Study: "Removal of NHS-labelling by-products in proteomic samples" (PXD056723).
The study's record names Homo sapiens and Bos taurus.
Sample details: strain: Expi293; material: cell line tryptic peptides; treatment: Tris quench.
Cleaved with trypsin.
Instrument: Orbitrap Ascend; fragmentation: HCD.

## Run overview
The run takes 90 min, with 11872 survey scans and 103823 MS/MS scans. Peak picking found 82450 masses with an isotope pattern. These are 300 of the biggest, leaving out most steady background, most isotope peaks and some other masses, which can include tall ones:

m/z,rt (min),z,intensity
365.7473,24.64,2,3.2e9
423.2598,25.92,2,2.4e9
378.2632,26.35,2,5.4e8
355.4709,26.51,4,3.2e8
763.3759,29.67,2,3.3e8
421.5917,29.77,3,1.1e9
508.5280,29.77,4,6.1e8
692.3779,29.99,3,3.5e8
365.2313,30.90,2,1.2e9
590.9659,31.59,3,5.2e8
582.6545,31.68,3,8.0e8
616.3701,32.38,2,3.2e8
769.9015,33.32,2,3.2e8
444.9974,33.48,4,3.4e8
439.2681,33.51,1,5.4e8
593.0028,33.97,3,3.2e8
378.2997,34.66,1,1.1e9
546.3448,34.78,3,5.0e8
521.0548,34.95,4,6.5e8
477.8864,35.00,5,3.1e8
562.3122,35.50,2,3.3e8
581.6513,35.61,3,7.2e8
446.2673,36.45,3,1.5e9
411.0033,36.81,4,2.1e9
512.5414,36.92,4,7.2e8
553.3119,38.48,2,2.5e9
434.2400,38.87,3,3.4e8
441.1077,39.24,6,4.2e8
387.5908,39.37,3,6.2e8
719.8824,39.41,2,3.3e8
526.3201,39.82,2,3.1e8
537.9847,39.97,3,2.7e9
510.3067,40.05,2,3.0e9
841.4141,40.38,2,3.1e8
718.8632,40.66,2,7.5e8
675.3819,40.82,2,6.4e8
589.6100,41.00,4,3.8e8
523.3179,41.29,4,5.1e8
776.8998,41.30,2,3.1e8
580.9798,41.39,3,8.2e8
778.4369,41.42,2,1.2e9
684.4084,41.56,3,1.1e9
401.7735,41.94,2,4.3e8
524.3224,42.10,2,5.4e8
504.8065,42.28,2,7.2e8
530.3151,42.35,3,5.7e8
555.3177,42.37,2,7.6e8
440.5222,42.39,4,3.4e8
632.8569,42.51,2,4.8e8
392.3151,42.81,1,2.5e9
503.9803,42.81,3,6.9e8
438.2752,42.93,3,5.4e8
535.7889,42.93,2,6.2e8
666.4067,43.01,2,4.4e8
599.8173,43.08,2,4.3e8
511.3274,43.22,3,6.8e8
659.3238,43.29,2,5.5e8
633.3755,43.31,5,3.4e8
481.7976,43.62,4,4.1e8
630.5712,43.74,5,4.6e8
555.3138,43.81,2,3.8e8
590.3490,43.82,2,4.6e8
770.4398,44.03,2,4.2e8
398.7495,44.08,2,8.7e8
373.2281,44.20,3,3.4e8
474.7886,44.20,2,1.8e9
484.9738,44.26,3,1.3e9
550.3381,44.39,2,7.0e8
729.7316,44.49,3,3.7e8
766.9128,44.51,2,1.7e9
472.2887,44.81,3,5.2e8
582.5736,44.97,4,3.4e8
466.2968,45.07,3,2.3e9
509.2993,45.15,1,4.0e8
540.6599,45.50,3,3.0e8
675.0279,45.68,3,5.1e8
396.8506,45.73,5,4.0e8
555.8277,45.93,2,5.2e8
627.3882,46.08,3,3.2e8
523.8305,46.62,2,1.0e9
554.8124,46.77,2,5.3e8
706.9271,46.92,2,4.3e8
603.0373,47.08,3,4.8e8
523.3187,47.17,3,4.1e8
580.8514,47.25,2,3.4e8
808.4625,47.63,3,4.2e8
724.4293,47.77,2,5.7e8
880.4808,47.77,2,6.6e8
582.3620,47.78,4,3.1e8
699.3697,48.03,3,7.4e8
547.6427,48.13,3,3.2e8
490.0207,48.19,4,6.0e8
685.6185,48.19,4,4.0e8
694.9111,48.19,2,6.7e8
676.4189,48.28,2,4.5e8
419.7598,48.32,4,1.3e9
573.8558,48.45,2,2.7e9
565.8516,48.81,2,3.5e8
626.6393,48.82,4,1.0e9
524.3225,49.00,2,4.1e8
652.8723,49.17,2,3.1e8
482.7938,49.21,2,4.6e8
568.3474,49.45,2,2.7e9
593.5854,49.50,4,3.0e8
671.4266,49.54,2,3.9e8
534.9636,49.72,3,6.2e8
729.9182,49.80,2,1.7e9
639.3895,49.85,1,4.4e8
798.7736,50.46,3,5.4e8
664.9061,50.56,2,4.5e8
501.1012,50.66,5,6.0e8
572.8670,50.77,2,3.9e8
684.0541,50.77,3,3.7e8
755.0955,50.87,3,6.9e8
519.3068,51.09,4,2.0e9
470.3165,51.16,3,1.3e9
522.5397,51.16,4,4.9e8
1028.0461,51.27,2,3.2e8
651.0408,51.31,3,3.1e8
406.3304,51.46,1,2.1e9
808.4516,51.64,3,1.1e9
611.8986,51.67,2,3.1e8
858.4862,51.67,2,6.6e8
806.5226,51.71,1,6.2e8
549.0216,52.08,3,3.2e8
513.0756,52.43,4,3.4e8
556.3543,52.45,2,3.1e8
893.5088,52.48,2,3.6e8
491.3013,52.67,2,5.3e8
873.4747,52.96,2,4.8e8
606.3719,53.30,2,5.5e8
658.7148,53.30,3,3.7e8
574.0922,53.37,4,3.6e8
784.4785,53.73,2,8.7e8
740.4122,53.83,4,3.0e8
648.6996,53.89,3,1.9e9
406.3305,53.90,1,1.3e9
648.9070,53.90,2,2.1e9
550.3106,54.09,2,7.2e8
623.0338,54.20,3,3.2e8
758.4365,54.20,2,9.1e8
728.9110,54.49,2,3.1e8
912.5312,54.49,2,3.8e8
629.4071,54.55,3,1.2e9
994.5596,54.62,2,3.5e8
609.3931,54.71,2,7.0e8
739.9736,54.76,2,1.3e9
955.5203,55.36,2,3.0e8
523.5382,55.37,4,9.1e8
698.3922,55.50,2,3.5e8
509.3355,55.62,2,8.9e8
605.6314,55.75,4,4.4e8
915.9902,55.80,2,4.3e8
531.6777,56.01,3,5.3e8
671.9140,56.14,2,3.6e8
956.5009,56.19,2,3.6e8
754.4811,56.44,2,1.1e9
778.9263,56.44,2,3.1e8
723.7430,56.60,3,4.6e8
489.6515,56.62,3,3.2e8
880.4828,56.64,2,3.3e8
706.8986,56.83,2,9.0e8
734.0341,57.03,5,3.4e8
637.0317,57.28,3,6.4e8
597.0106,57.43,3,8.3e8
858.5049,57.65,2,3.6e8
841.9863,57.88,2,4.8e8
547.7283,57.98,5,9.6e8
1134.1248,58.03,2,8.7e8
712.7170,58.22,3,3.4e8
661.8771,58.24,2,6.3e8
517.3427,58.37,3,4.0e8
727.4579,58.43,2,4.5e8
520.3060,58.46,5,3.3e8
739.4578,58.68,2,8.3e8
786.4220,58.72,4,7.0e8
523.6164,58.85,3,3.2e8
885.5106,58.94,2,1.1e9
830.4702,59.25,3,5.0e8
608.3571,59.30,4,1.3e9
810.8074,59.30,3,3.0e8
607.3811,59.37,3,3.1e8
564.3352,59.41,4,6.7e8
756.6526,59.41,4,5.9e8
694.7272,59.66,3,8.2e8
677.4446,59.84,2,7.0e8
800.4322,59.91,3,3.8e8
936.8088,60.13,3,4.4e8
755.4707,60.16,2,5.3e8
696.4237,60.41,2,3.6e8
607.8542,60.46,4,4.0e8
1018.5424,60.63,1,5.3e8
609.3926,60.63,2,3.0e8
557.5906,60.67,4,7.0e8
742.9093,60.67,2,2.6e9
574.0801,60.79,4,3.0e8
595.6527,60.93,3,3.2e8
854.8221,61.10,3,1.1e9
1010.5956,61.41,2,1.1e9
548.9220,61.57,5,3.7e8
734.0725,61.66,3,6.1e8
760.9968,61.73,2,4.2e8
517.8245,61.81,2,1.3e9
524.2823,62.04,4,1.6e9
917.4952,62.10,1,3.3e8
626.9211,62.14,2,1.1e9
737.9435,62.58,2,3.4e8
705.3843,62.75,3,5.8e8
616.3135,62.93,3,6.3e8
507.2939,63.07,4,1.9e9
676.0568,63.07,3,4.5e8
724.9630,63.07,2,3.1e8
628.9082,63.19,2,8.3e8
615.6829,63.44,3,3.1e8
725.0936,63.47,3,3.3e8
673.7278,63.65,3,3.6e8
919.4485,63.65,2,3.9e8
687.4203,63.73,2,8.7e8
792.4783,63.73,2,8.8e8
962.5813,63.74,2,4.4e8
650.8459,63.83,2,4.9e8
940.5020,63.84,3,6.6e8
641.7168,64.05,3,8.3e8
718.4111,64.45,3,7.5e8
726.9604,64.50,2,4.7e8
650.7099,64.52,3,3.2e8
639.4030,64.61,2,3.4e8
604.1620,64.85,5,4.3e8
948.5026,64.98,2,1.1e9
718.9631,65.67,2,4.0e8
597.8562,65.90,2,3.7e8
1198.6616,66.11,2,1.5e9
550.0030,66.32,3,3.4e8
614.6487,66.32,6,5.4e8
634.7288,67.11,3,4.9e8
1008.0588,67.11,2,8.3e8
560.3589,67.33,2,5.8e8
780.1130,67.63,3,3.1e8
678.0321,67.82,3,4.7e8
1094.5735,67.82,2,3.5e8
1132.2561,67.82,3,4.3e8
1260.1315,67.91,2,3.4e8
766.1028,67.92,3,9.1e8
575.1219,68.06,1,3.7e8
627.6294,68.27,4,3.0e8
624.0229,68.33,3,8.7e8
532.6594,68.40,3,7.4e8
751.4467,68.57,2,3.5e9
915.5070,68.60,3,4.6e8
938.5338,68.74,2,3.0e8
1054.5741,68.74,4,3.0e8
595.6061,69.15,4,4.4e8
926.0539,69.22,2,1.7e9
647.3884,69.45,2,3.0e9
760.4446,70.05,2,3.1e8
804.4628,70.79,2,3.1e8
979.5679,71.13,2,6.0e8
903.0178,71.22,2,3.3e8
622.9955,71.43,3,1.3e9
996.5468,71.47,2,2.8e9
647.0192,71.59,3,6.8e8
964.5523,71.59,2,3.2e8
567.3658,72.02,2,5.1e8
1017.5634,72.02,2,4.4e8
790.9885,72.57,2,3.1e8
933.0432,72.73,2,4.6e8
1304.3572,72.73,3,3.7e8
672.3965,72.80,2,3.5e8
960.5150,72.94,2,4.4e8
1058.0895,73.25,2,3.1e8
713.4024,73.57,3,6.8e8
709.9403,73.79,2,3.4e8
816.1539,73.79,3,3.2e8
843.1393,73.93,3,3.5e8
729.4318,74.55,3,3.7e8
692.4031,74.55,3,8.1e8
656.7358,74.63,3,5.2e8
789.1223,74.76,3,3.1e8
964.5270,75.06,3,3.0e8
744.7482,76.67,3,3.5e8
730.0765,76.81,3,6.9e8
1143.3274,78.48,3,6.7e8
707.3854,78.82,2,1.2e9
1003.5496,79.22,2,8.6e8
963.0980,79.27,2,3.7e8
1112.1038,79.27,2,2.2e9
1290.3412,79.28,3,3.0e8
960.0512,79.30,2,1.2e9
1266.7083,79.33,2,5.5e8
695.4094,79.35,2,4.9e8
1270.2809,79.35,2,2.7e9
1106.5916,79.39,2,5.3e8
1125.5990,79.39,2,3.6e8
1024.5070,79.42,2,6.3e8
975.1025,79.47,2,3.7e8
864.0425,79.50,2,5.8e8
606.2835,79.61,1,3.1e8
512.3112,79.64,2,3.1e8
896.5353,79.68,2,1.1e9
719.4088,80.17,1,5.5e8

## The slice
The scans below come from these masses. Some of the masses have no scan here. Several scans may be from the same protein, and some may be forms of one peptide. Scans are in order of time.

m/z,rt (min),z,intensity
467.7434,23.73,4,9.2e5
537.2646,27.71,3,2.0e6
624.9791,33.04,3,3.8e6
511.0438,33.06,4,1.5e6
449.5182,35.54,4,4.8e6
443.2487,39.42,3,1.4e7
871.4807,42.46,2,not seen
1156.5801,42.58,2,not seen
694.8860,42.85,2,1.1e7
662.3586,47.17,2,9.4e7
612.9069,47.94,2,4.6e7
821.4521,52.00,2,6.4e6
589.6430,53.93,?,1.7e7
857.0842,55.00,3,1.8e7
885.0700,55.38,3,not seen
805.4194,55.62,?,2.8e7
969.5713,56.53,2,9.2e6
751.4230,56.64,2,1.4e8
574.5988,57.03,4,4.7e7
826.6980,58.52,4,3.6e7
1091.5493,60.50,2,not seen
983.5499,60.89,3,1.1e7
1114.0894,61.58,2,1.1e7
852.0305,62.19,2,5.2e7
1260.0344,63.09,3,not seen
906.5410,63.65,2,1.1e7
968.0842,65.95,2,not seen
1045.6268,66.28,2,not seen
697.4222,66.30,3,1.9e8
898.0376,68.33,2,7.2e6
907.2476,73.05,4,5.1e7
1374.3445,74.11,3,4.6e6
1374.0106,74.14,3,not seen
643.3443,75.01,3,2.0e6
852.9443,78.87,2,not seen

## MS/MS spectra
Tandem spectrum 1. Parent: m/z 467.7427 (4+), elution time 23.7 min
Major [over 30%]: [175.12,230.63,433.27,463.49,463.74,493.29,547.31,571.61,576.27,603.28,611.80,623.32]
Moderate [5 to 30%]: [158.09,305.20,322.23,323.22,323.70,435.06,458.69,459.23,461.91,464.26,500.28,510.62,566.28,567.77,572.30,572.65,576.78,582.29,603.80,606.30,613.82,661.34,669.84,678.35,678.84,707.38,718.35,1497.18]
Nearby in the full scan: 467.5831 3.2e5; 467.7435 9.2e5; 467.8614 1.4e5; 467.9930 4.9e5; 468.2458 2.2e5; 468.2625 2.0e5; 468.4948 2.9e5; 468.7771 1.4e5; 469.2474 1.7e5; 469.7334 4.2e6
Annotated peaks:
158.09,y1-NH3+
175.12,y1+
230.63,y3++
433.27,b1+
463.49,prec-NH3++++
463.74,prec-NH3++++ iso1
547.31,b2+
567.77,y8-NH3++
603.28,y9-NH3++
611.80,y9++
623.32,prec+++
661.34,y10++
718.35,y5+
ID: [TMTpro]-QNVAYNREEERR (firm)
Protein: Receptor-interacting serine/threonine-protein kinase 1 (RIPK1, Q13546)

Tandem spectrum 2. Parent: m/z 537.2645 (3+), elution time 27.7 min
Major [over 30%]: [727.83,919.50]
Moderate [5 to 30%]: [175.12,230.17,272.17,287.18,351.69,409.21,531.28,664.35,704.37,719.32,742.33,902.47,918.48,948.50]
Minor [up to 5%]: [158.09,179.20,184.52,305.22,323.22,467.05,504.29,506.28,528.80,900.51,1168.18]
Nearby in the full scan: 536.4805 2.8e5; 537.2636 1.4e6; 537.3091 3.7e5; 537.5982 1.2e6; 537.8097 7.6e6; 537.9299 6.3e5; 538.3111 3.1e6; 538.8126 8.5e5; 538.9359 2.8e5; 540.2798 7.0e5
Annotated peaks:
158.09,y1-NH3+
175.12,y1+
287.18,y4++
351.69,y5++
409.21,y6++
ID: [TMTpro]-QAC[Carbamidomethyl]EDELRER (firm)
Protein: E3 ubiquitin-protein ligase BRE1B (RNF40, O75150)

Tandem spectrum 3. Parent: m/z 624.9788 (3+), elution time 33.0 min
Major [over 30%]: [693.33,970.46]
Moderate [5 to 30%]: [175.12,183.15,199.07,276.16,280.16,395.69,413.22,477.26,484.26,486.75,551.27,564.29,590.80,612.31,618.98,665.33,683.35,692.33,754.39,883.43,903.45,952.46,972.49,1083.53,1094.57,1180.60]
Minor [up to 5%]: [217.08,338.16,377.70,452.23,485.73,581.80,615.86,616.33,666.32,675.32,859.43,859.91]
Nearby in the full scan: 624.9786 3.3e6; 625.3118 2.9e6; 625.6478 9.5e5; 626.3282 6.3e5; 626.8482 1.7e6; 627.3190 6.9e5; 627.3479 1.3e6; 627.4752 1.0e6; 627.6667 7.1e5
Annotated peaks:
175.12,y1+
199.07,internal SE-H2O
217.08,internal SE
276.16,y2+
377.70,y7++
413.22,y3+
477.26,b2+
484.26,y4+
485.73,y9++
564.29,b3+
581.80,y11-H2O++
590.80,y11++
612.31,y5+
618.98,prec-H2O+++
666.32,y6-NH3+
675.32,b4-H2O+
683.35,y6+
693.33,b4+
754.39,y7+
883.43,y8+
952.46,y9-H2O+
970.46,y9+
972.49,b7-H2O+
1180.60,y11+
ID: [TMTpro]-GDSEPLSEAAQAHTR (firm)
Protein: E3 ubiquitin-protein ligase BRE1B (RNF40, O75150)

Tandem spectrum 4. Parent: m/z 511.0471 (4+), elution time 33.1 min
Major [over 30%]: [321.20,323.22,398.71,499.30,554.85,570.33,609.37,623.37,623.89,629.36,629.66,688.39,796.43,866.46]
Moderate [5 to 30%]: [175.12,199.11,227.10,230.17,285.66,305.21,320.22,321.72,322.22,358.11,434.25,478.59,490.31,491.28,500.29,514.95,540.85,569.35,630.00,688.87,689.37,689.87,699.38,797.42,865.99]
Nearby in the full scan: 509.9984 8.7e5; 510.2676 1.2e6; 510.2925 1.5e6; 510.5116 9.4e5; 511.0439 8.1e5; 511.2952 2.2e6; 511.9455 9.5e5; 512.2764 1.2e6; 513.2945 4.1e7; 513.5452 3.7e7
Annotated peaks:
175.12,y1+
305.21,whole tag
434.25,b1+
491.28,b7+++
499.30,y4+
554.85,b4++
570.33,y5+
623.37,b5++
699.38,y6+
796.43,y7+
ID: [TMTpro]-ELK[TMTpro]EHPEAPVQR (good)
Protein: Transmembrane protein 237 (TMEM237, Q96Q45)

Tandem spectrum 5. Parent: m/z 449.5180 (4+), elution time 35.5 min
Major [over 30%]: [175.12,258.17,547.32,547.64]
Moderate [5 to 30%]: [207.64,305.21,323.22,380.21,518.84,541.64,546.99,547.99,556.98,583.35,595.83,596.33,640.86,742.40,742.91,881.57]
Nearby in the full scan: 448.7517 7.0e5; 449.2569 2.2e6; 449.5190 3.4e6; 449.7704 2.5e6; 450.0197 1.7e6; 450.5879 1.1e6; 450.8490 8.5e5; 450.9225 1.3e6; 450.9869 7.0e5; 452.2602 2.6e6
Annotated peaks:
175.12,y1+
258.17,y4++
380.21,y6++
518.84,b4++
583.35,b5++
640.86,b6++
ID: [TMTpro]-K[TMTpro]IADEDALRR (good)
Protein: E3 ubiquitin-protein ligase BRE1B (RNF40, O75150)

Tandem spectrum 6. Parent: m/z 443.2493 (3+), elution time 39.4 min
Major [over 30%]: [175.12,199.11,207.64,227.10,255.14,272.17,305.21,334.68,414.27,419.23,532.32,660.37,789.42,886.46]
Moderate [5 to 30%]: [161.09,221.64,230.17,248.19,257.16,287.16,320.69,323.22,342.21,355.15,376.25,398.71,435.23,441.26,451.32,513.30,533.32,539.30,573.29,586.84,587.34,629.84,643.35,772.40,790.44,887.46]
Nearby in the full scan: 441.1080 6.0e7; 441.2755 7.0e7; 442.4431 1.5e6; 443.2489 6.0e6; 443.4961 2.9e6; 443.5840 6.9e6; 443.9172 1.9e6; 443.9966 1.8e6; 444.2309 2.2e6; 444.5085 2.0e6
Annotated peaks:
175.12,y1+
199.11,internal PE-CO
221.64,b1++
227.10,internal PE
255.14,y2-NH3+
272.17,y2+
305.21,whole tag
334.68,b3++
355.15,internal PEQ
398.71,b4++
414.27,a1+
419.23,y3+
435.23,y7-NH3++
532.32,y4+
643.35,y5-NH3+
660.37,y5+
772.40,y6-NH3+
789.42,y6+
886.46,y7+
ID: [TMTpro]-HPEQIFPR (firm)
Protein: Small ribosomal subunit protein uS9m (MRPS9, P82933)

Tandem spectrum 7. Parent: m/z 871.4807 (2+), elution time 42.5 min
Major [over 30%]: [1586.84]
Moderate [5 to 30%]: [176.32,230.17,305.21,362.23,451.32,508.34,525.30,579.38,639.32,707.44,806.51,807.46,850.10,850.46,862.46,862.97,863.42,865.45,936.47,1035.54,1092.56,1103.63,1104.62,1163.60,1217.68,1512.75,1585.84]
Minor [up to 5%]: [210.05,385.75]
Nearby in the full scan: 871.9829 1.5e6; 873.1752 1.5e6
Annotated peaks:
305.21,whole tag
362.23,b1+
451.32,y1+
508.34,y2+
525.30,b2+
579.38,y3+
707.44,y5+
806.51,y6+
862.97,prec-NH3++
936.47,b6+
1035.54,b7+
1092.56,b8+
1103.63,y9+
1163.60,b9+
1217.68,y10+
ID: [TMTpro]-GYNPAEVGAAGK[TMTpro] (firm)
Protein: Translation initiation factor eIF2B subunit epsilon (EIF2B5, Q13144)

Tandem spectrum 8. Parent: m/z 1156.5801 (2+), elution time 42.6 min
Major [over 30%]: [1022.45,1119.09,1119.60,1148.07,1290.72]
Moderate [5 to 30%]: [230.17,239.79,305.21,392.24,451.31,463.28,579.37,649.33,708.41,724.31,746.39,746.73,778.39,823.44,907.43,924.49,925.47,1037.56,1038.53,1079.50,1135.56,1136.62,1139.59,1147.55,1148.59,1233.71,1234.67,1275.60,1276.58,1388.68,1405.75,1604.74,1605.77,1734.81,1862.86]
Annotated peaks:
305.21,whole tag
392.24,b1+
451.31,y1+
463.28,b2+
579.37,y2+
649.33,b4+
708.41,y3+
778.39,b5+
823.44,y4+
907.43,b6+
924.49,y5+
1022.45,b7+
1037.56,y6+
1079.50,b8+
1119.60,y7-NH3+
1136.62,y7+
1147.55,prec-H2O++
1148.07,prec-NH3++
1233.71,y8+
1275.60,b10+
1290.72,y9+
1388.68,b11+
1405.75,y10+
1604.74,b13+
ID: [TMTpro]-SAGEEEDGPVLTDEQK[TMTpro] (firm)
Protein: ADP-ribosylation factor-like protein 6-interacting protein 4 (ARL6IP4, Q66PJ3)

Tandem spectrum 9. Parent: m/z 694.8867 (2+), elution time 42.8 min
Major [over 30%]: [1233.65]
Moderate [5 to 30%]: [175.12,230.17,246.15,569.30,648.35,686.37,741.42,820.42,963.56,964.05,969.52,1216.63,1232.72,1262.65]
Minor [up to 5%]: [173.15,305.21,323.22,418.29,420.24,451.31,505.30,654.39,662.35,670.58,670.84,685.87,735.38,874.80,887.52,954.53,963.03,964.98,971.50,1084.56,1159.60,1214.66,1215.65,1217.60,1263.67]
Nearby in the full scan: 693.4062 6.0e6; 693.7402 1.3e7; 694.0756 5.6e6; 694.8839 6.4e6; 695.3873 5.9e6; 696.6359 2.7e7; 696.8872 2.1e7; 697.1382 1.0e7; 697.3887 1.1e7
Annotated peaks:
175.12,y1+
246.15,y2+
305.21,whole tag
420.24,b1+
648.35,b3+
654.39,y6+
685.87,prec-H2O++
686.37,prec-NH3++
735.38,b4+
741.42,y7+
969.52,y9+
1214.66,b9+
ID: [TMTpro]-DIDSPPITAR (good)
Protein: Pyruvate kinase PKM (PKM, P14618)

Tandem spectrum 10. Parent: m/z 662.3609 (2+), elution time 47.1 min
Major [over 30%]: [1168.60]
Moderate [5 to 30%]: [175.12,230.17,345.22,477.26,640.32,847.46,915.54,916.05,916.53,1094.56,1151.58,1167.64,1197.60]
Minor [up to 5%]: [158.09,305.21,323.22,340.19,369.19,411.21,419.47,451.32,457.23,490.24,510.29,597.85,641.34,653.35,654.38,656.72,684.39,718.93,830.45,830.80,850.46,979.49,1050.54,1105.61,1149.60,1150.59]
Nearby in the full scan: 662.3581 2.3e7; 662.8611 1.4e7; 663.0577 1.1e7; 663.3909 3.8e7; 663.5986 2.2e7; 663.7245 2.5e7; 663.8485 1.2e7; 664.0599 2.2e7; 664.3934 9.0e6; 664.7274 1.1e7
Annotated peaks:
158.09,y1-NH3+
175.12,y1+
305.21,whole tag
345.22,y3+
457.23,y4-NH3+
477.26,b2+
510.29,internal PLEAV
640.32,b3+
653.35,prec-H2O++
684.39,y6+
847.46,y7+
850.46,b5+
979.49,b6+
1050.54,b7+
1149.60,b8+
ID: [TMTpro]-GDYPLEAVR (firm)
Protein: Pyruvate kinase PKM (PKM, P14618)

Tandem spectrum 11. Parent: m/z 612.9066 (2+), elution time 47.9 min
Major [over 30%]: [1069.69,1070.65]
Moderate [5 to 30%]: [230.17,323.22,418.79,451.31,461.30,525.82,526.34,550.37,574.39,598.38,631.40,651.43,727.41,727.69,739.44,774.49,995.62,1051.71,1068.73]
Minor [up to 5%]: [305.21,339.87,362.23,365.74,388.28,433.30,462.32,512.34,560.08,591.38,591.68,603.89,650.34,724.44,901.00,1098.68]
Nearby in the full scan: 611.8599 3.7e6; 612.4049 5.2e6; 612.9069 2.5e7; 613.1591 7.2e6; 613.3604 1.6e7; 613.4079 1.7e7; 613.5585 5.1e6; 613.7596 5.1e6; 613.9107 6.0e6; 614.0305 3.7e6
Annotated peaks: none made
ID: unassigned

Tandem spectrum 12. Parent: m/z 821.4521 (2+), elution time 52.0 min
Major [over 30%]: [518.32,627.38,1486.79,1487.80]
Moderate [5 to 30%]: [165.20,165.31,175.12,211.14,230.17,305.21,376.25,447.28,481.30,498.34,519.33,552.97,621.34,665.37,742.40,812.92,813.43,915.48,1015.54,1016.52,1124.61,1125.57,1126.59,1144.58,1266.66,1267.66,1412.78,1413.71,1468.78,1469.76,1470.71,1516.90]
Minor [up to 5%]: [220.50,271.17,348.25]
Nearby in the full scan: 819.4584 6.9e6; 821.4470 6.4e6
Annotated peaks:
175.12,y1+
271.17,y2-NH3+
305.21,whole tag
348.25,a1+
376.25,b1+
447.28,b2+
498.34,y4+
518.32,b3+
627.38,y5+
742.40,y6+
1015.54,b8+
1124.61,y10+
1126.59,b9-H2O+
1144.58,b9+
1266.66,y12+
1267.66,y12+ iso1
ID: [TMTpro]-AAAPGVEDEPLLR (firm)
Protein: Ribonucleoside-diphosphate reductase subunit M2 (RRM2, P31350)

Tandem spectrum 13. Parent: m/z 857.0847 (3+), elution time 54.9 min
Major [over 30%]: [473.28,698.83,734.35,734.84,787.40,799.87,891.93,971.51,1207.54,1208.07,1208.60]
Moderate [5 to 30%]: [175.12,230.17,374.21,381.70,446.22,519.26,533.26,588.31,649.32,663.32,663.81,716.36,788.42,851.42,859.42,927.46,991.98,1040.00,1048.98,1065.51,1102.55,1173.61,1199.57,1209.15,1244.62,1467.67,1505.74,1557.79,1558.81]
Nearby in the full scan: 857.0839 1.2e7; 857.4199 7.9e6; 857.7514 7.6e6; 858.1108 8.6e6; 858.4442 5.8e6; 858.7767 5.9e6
Annotated peaks:
175.12,y1+
374.21,y3+
381.70,b4++
446.22,b5++
473.28,y4+
533.26,b7++
588.31,y5+
663.32,b9++
698.83,b10++
716.36,y6+
734.35,b11++
787.40,y7+
799.87,b12++
851.42,prec-NH3+++
891.93,b14++
927.46,b15++
971.51,y9+
1040.00,y19++
1048.98,b17++
1065.51,b7+
1102.55,y10+
1173.61,y11+
1244.62,y12+
1467.67,b11+
ID: [TMTpro]-ADRDESSPYAAMLAAQDVAQR (firm)
Protein: Small ribosomal subunit protein uS11 (RPS14, P62263)

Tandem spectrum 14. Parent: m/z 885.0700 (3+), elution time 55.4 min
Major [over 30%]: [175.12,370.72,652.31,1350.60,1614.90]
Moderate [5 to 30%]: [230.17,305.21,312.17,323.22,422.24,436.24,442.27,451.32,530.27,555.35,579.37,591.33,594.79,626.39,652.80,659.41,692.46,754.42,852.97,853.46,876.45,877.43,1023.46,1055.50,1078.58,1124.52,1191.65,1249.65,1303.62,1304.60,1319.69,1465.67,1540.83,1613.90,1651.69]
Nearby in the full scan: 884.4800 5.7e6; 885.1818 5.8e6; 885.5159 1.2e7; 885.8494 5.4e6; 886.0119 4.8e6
Annotated peaks:
175.12,y1+
305.21,whole tag
370.72,b4++
436.24,b5++
442.27,b1+
530.27,b7++
555.35,b2+
594.79,b8++
626.39,b3+
652.31,b9++
853.46,b5-H2O+
1023.46,y8+
1124.52,y9+
1303.62,b9+
1350.60,y11+
1465.67,y12+
1651.69,y14+
ID: [TMTpro]-HLANMMGEDPETFTQEDIDR (firm)
Protein: Small ribosomal subunit protein uS9m (MRPS9, P82933)

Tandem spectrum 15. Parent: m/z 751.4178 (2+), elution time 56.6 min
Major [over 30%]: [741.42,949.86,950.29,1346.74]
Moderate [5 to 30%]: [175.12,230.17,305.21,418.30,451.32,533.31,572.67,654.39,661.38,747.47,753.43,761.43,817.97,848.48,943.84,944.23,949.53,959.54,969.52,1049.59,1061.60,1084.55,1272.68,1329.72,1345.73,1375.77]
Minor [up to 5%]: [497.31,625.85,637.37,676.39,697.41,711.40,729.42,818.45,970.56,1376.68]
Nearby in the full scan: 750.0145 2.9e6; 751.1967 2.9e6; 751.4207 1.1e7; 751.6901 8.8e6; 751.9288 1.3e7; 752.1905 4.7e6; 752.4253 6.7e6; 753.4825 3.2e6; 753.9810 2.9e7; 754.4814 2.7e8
Relative to scan 9, this peptide measures about 113.06 Da heavier. Recurring here: that scan's y1+, y6+, y7+ and y9+. Moved by the same mass: that scan's b1+ to 533.31 (b2+ here).
Annotated peaks:
175.12,y1+
305.21,whole tag
418.30,b1+
533.31,b2+
637.37,y6-NH3+
654.39,y6+
741.42,y7+
761.43,b4+
848.48,b5+
969.52,y9+
1084.55,y10+
ID: [TMTpro]-LDIDSPPITAR (tentative)
Protein: Pyruvate kinase PKM (PKM, P14618), if the peptide is right

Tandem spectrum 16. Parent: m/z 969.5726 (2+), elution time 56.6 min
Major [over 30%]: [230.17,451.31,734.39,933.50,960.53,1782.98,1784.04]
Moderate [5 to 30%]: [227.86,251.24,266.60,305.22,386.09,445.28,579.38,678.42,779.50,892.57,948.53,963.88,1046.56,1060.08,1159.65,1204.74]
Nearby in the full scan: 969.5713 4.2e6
Annotated peaks:
451.31,y1+
579.38,y2+
734.39,b4+
779.50,y4+
892.57,y5+
933.50,b6+
1046.56,b7+
1159.65,b8+
1204.74,y8+
ID: [TMTpro]-SQVDAQLLTVQK[TMTpro] (firm)
Protein: E3 ubiquitin-protein ligase BRE1B (RNF40, O75150)

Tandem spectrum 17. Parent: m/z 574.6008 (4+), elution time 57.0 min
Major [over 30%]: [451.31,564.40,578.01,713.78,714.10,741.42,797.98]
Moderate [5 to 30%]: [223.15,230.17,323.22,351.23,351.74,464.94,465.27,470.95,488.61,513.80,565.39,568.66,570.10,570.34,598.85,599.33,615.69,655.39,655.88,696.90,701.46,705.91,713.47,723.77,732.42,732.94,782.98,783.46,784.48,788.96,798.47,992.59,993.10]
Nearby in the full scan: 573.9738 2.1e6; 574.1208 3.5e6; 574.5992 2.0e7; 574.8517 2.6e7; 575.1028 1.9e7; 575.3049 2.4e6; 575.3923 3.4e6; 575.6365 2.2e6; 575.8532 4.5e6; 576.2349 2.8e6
Annotated peaks:
351.23,y3++
451.31,y1+
513.80,b3++
564.40,y2+
570.10,prec-H2O++++
570.34,b4++
578.01,b10+++
598.85,b5++
615.69,b11+++
655.39,b6++
701.46,y3+
705.91,b7++
732.42,b8-H2O++
741.42,b8++
788.96,b9-H2O++
797.98,b9++
ID: [TMTpro]-C[Carbamidomethyl]K[TMTpro]ELGITALHIK[TMTpro] (firm)
Protein: Small ribosomal subunit protein uS11 (RPS14, P62263)

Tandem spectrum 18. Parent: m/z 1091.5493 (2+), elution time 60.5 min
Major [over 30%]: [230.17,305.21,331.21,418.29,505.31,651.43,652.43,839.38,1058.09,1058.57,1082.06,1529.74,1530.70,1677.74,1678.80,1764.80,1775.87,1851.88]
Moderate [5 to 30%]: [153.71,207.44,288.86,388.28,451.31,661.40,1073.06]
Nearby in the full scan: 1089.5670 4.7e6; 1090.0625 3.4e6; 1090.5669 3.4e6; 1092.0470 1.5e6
Annotated peaks: none made
ID: unassigned

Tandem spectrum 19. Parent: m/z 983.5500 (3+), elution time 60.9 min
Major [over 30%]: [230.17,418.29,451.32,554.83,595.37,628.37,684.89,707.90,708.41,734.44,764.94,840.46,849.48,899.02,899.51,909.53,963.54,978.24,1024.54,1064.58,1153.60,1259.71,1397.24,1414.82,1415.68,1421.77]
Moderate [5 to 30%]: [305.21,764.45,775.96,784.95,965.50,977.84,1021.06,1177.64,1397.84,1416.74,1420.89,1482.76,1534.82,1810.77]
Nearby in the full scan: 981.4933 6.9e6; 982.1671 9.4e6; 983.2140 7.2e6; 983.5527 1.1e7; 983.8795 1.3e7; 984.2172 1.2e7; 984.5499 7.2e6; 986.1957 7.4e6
Annotated peaks:
305.21,whole tag
451.32,y1+
554.83,b5++
595.37,y3+
628.37,b6++
734.44,b8++
775.96,b9-H2O++
784.95,b9++
849.48,b10++
899.02,b11++
909.53,y7+
963.54,b12++
1177.64,b17++
ID: [TMTpro]-QK[TMTpro]GADFLVTEVENGGSLGSK[TMTpro] (firm)
Protein: Pyruvate kinase PKM (PKM, P14618)

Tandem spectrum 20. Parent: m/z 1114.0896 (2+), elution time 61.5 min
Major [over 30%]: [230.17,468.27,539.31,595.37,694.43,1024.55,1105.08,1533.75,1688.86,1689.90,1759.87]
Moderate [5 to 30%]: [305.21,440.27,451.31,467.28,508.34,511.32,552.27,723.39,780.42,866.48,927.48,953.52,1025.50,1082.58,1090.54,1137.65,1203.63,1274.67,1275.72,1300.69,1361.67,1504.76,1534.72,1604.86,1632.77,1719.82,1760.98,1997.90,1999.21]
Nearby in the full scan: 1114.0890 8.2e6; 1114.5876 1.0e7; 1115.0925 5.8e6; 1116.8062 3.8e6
Annotated peaks:
305.21,whole tag
440.27,a1+
451.31,y1+
468.27,b1+
508.34,y2+
511.32,a2+
539.31,b2+
595.37,y3+
694.43,y4+
723.39,b4+
780.42,b5+
866.48,y6+
927.48,b6+
953.52,y7+
1024.55,y8+
1090.54,b7+
1105.08,prec-H2O++
1137.65,y9+
1203.63,b8+
1274.67,b9+
1300.69,y10+
1361.67,b10+
1504.76,y12+
1533.75,b12+
1688.86,y14+
1719.82,b14+
1759.87,y15+
ID: [TMTpro]-YAPSGFYIASGDVSGK[TMTpro] (firm)
Protein: WD repeat-containing protein 1 (WDR1, O75083)

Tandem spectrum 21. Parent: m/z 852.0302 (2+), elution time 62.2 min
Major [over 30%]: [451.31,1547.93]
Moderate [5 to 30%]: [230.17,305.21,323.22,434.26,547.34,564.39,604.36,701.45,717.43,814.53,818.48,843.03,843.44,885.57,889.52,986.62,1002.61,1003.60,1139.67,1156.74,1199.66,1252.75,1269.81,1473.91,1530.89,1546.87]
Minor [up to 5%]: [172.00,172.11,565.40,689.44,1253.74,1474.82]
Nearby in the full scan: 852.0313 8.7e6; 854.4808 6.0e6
Relative to scan 17, this peptide measures about 592.33 Da lighter. Shared peaks include scan 17's y1+, y2+ and y3+.
Annotated peaks:
305.21,whole tag
434.26,b1+
451.31,y1+
547.34,b2+
564.39,y2+
604.36,b3+
689.44,a4+
701.45,y3+
717.43,b4+
814.53,y4+
818.48,b5+
843.03,prec-H2O++
885.57,y5+
889.52,b6+
986.62,y6+
1002.61,b7+
1139.67,b8+
1156.74,y8+
1252.75,b9+
1269.81,y9+
ID: [TMTpro]-ELGITALHIK[TMTpro] (firm)
Protein: Small ribosomal subunit protein uS11 (RPS14, P62263)

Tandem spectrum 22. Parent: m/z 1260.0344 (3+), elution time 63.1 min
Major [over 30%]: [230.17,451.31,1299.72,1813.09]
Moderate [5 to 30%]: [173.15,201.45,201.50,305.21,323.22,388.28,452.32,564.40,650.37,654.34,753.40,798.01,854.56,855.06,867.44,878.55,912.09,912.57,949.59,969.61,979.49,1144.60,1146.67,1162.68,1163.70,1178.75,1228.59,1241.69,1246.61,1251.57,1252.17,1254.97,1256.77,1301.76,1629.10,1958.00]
Annotated peaks:
305.21,whole tag
451.31,y1+
564.40,y2+
650.37,b6++
654.34,b3+
753.40,b4+
798.01,y11++
854.56,y12++
855.06,y12++ iso1
867.44,b5+
878.55,y6+
949.59,y7+
1162.68,y10+
1299.72,b15-H2O++
ID: [TMTpro]-SFDVNK[TMTpro]PGC[Carbamidomethyl]EVNDLK[TMTpro]GGVAGGSILK[TMTpro] (good)
Protein: protein-synthesizing GTPase (LOC132344468, A0ABI0P4Y3, Bos taurus)

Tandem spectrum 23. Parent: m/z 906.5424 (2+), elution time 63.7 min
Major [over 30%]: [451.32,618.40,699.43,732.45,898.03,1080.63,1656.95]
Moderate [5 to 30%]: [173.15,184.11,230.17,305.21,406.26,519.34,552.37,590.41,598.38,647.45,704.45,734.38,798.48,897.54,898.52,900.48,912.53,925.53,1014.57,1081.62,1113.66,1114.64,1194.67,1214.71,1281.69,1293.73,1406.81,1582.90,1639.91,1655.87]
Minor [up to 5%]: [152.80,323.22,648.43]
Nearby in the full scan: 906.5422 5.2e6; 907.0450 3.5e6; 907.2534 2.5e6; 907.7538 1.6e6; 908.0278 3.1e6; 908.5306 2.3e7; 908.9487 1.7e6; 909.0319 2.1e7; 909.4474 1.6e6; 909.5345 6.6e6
Annotated peaks:
305.21,whole tag
406.26,b1+
451.32,y1+
519.34,b2+
590.41,a3+
598.38,y2+
618.40,b3+
699.43,y3+
732.45,b4+
798.48,y4+
897.54,prec-H2O++
898.03,prec-NH3++
912.53,y5+
1014.57,b7+
1080.63,y7+
1113.66,b8+
1194.67,y8+
1214.71,b9+
1293.73,y9+
1406.81,y10+
ID: [TMTpro]-TLVNPANVTFK[TMTpro] (firm)
Protein: Acyl-protein thioesterase 1 (LYPLA1, O75608)

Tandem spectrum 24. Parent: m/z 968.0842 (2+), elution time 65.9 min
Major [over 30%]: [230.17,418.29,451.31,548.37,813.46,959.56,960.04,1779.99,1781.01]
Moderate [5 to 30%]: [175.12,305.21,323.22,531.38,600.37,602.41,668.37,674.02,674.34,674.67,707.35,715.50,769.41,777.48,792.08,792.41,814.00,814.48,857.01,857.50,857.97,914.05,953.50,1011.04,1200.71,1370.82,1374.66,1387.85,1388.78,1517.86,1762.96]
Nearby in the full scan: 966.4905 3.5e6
Annotated peaks:
305.21,whole tag
418.29,b1+
451.31,y1+
531.38,b2+
548.37,y2+
602.41,b3+
715.50,b4+
777.48,y4+
959.56,prec-NH3++
1517.86,y11+
ID: [TMTpro]-IIAINSELTQPK[TMTpro] (firm)
Protein: Fatty acyl-CoA reductase 1 (FAR1, Q8WVX9)

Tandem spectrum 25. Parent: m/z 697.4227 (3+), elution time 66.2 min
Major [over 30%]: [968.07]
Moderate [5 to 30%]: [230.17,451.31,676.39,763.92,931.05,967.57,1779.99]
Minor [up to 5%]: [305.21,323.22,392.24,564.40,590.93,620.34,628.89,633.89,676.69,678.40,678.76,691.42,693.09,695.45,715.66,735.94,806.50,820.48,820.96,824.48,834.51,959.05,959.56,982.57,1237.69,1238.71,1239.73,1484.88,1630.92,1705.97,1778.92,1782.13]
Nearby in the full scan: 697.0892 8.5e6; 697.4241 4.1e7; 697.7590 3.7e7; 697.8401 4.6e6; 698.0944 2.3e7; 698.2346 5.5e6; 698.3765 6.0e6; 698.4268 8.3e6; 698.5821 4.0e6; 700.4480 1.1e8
Annotated peaks:
305.21,whole tag
392.24,b1+
451.31,y1+
564.40,y2+
620.34,b3+
628.89,y5++
633.89,b6++
678.40,y3-NH3+
691.42,prec-H2O+++
695.45,y3+
763.92,b8++
820.48,b9++
824.48,y4+
1239.73,y5-NH3+
ID: [TMTpro]-SVETLK[TMTpro]EMIK[TMTpro] (good)
Protein: Pyruvate kinase PKM (PKM, P14618)

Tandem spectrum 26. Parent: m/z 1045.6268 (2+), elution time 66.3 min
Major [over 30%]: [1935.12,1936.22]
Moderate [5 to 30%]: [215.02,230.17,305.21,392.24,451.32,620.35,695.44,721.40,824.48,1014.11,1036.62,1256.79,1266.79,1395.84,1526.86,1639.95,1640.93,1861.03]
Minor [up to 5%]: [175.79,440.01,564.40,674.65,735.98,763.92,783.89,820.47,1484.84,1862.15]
The same neutral mass as scan 25, at another charge and at about the same time. Shared peaks include scan 25's b1+, b3+, b8++, b9++, y1+, y2+, y3+ and y4+.
Annotated peaks:
305.21,whole tag
392.24,b1+
451.32,y1+
564.40,y2+
620.35,b3+
695.44,y3+
721.40,b4+
735.98,y7++
763.92,b8++
820.47,b9++
824.48,y4+
1036.62,prec-H2O++
1256.79,y5+
1266.79,b6+
1395.84,b7+
1526.86,b8+
1639.95,b9+
ID: [TMTpro]-SVETLK[TMTpro]EMIK[TMTpro] (firm)
Protein: Pyruvate kinase PKM (PKM, P14618)

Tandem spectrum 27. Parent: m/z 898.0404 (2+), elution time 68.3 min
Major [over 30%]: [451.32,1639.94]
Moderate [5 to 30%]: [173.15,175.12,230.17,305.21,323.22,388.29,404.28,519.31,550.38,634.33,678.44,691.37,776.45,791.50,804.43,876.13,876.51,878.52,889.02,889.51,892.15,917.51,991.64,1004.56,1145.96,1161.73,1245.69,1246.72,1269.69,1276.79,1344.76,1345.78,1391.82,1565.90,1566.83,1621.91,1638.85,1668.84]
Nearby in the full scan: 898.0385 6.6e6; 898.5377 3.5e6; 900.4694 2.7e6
Annotated peaks:
305.21,whole tag
404.28,b1+
451.32,y1+
519.31,b2+
550.38,y2+
634.33,b3+
678.44,y3+
691.37,b4+
804.43,b5+
889.02,prec-H2O++
889.51,prec-NH3++
917.51,b6+
991.64,y6+
1004.56,b7+
1161.73,y8+
1245.69,b9+
1276.79,y9+
1344.76,b10+
1391.82,y10+
ID: [TMTpro]-VDDGLISLQVK[TMTpro] (firm)
Protein: Pyruvate kinase PKM (PKM, P14618)

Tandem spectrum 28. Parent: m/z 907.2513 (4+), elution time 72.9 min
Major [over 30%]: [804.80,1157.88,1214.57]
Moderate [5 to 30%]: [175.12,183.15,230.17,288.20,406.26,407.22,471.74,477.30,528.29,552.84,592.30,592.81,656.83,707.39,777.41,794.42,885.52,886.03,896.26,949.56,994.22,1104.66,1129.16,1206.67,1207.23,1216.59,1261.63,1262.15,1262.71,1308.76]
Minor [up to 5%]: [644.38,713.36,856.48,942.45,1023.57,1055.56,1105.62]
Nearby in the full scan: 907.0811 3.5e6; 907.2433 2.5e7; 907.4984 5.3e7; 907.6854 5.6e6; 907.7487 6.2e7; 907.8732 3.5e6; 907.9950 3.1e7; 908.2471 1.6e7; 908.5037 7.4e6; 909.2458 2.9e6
Annotated peaks:
175.12,y1+
288.20,y2+
406.26,b1+
477.30,b2+
552.84,y7++
707.39,b4+
794.42,b5+
804.80,y19+++
885.52,y14++
1104.66,y7+
1214.57,b9+
ID: [TMTpro]-TATESFASDPILYRPVAVALDTK[TMTpro]GPEIR (good)
Protein: Pyruvate kinase PKM (PKM, P14618)

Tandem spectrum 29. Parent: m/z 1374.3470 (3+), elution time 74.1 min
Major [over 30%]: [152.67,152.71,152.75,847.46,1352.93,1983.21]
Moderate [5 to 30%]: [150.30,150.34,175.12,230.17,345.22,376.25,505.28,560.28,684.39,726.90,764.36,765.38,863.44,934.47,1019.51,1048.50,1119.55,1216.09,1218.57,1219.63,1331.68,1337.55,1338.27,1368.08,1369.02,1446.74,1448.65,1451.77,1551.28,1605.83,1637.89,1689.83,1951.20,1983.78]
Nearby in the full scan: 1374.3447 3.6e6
Annotated peaks:
175.12,y1+
345.22,y3+
376.25,b1+
505.28,b2+
684.39,y6+
764.36,b5+
847.46,y7+
863.44,b6+
934.47,b7+
1019.51,y9+
1048.50,b8+
1119.55,b9+
1331.68,b11+
1446.74,b12+
1689.83,b15+
ID: [TMTpro]-AEGSDVANAVLDGADC[Carbamidomethyl]IM[Oxidation]LSGETAK[TMTpro]GDYPLEAVR selected as M+2 (good)
Protein: Pyruvate kinase PKM (PKM, P14618)

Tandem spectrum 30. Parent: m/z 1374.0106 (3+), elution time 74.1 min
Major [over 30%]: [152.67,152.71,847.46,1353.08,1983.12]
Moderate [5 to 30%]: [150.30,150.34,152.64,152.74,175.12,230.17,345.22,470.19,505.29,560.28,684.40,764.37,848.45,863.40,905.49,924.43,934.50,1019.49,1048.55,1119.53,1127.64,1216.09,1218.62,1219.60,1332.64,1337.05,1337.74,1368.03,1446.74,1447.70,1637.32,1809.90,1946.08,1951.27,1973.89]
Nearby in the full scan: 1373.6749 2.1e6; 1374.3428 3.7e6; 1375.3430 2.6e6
Annotated peaks:
175.12,y1+
345.22,y3+
505.29,b2+
684.40,y6+
764.37,b5+
847.46,y7+
905.49,y14++
1019.49,y9+
1218.62,b10+
1368.03,prec-NH3+++
1446.74,b12+
ID: [TMTpro]-AEGSDVANAVLDGADC[Carbamidomethyl]IM[Oxidation]LSGETAK[TMTpro]GDYPLEAVR selected as M+1 (good)
Protein: Pyruvate kinase PKM (PKM, P14618)

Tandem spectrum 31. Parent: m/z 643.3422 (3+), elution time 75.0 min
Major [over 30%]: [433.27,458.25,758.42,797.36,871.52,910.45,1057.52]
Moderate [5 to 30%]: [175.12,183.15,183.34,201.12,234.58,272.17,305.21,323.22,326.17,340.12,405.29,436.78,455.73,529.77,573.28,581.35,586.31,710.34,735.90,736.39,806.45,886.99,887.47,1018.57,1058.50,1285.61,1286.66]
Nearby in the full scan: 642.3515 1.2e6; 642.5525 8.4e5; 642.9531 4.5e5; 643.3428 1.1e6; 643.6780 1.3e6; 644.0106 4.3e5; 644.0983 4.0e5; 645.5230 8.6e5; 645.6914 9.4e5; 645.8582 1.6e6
Annotated peaks:
175.12,y1+
201.12,internal LS
272.17,y2+
305.21,whole tag
326.17,internal PID
340.12,internal SHD
433.27,b1+
455.73,y7++
458.25,y3+
573.28,y4+
710.34,y5+
735.90,b10++
758.42,b4+
797.36,y6+
871.52,b5+
910.45,y7+
1057.52,y8+
1285.61,y10+
ID: [TMTpro]-QPIDIFLSHDWPR (firm)
Protein: Lariat debranching enzyme (DBR1, Q9UK59)

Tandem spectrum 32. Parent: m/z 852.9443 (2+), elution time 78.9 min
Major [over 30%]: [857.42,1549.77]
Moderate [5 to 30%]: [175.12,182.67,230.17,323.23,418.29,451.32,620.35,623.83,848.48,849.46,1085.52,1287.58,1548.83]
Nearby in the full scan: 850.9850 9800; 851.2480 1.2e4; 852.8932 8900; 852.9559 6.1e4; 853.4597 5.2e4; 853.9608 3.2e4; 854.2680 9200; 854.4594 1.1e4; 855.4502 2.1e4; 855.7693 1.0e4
Annotated peaks:
175.12,y1+
418.29,b1+
620.35,b3+
857.42,y6+
1085.52,y8+
1287.58,y10+
ID: [TMTpro]-LSDLDYMQFIR (good)
Protein: Small ribosomal subunit protein uS9m (MRPS9, P82933)

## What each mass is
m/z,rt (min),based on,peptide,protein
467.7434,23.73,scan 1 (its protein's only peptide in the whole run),[TMTpro]-QNVAYNREEERR,RIPK1 (rests on one peptide)
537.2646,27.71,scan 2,[TMTpro]-QAC[Carbamidomethyl]EDELRER,RNF40
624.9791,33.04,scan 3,[TMTpro]-GDSEPLSEAAQAHTR,RNF40
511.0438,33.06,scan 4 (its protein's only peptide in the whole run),[TMTpro]-ELK[TMTpro]EHPEAPVQR,TMEM237 (rests on one peptide)
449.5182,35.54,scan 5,[TMTpro]-K[TMTpro]IADEDALRR,RNF40
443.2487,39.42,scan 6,[TMTpro]-HPEQIFPR,MRPS9
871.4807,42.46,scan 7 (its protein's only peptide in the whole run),[TMTpro]-GYNPAEVGAAGK[TMTpro],EIF2B5 (rests on one peptide)
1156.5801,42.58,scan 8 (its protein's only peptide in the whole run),[TMTpro]-SAGEEEDGPVLTDEQK[TMTpro],ARL6IP4 (rests on one peptide)
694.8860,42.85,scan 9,[TMTpro]-DIDSPPITAR,PKM
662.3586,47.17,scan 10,[TMTpro]-GDYPLEAVR,PKM
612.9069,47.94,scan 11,not assigned,-
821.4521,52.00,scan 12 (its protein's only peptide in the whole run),[TMTpro]-AAAPGVEDEPLLR,RRM2 (rests on one peptide)
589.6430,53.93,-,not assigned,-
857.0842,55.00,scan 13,[TMTpro]-ADRDESSPYAAMLAAQDVAQR,RPS14
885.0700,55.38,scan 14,[TMTpro]-HLANMMGEDPETFTQEDIDR,MRPS9
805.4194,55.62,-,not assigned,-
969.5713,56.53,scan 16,[TMTpro]-SQVDAQLLTVQK[TMTpro],RNF40
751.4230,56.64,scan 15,[TMTpro]-LDIDSPPITAR (uncertain),"PKM, if the peptide is right"
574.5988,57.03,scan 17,[TMTpro]-C[Carbamidomethyl]K[TMTpro]ELGITALHIK[TMTpro],RPS14
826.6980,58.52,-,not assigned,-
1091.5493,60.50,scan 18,not assigned,-
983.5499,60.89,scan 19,[TMTpro]-QK[TMTpro]GADFLVTEVENGGSLGSK[TMTpro],PKM
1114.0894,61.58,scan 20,[TMTpro]-YAPSGFYIASGDVSGK[TMTpro],WDR1
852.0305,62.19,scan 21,[TMTpro]-ELGITALHIK[TMTpro],RPS14
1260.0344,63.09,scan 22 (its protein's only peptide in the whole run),[TMTpro]-SFDVNK[TMTpro]PGC[Carbamidomethyl]EVNDLK[TMTpro]GGVAGGSILK[TMTpro],protein-synthesizing GTPase (A0ABI0P4Y3) (rests on one peptide)
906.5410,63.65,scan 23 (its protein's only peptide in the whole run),[TMTpro]-TLVNPANVTFK[TMTpro],LYPLA1 (rests on one peptide)
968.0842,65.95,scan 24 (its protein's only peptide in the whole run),[TMTpro]-IIAINSELTQPK[TMTpro],FAR1 (rests on one peptide)
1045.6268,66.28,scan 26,[TMTpro]-SVETLK[TMTpro]EMIK[TMTpro],PKM
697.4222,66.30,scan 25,[TMTpro]-SVETLK[TMTpro]EMIK[TMTpro],PKM
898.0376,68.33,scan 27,[TMTpro]-VDDGLISLQVK[TMTpro],PKM
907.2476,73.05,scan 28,[TMTpro]-TATESFASDPILYRPVAVALDTK[TMTpro]GPEIR,PKM
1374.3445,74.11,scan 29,[TMTpro]-AEGSDVANAVLDGADC[Carbamidomethyl]IM[Oxidation]LSGETAK[TMTpro]GDYPLEAVR selected as M+2,PKM
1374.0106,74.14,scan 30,[TMTpro]-AEGSDVANAVLDGADC[Carbamidomethyl]IM[Oxidation]LSGETAK[TMTpro]GDYPLEAVR selected as M+1,PKM
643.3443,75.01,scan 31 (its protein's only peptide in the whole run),[TMTpro]-QPIDIFLSHDWPR,DBR1 (rests on one peptide)
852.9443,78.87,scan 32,[TMTpro]-LSDLDYMQFIR,MRPS9

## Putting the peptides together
- Scans 2, 3, 5 and 16: 4 peptides of E3 ubiquitin-protein ligase BRE1B (RNF40, O75150). These scans cover residues 67-76, 217-231, 720-729 and 819-830 of its 1001 residues.
- Scans 6, 14 and 32: 3 peptides of Small ribosomal subunit protein uS9m (MRPS9, P82933). These scans cover residues 87-106, 127-134 and 213-223 of its 396 residues.
- Scans 9, 10, 19, 25, 26, 27, 28, 29 and 30: 7 peptides of Pyruvate kinase PKM (PKM, P14618). These scans cover residues 34-43, 57-66, 93-120, 176-206 and 343-376 of its 531 residues. Scan 15 may belong here too.
- Scans 13, 17 and 21: 3 peptides of Small ribosomal subunit protein uS11 (RPS14, P62263). These scans cover residues 64-96 of its 151 residues.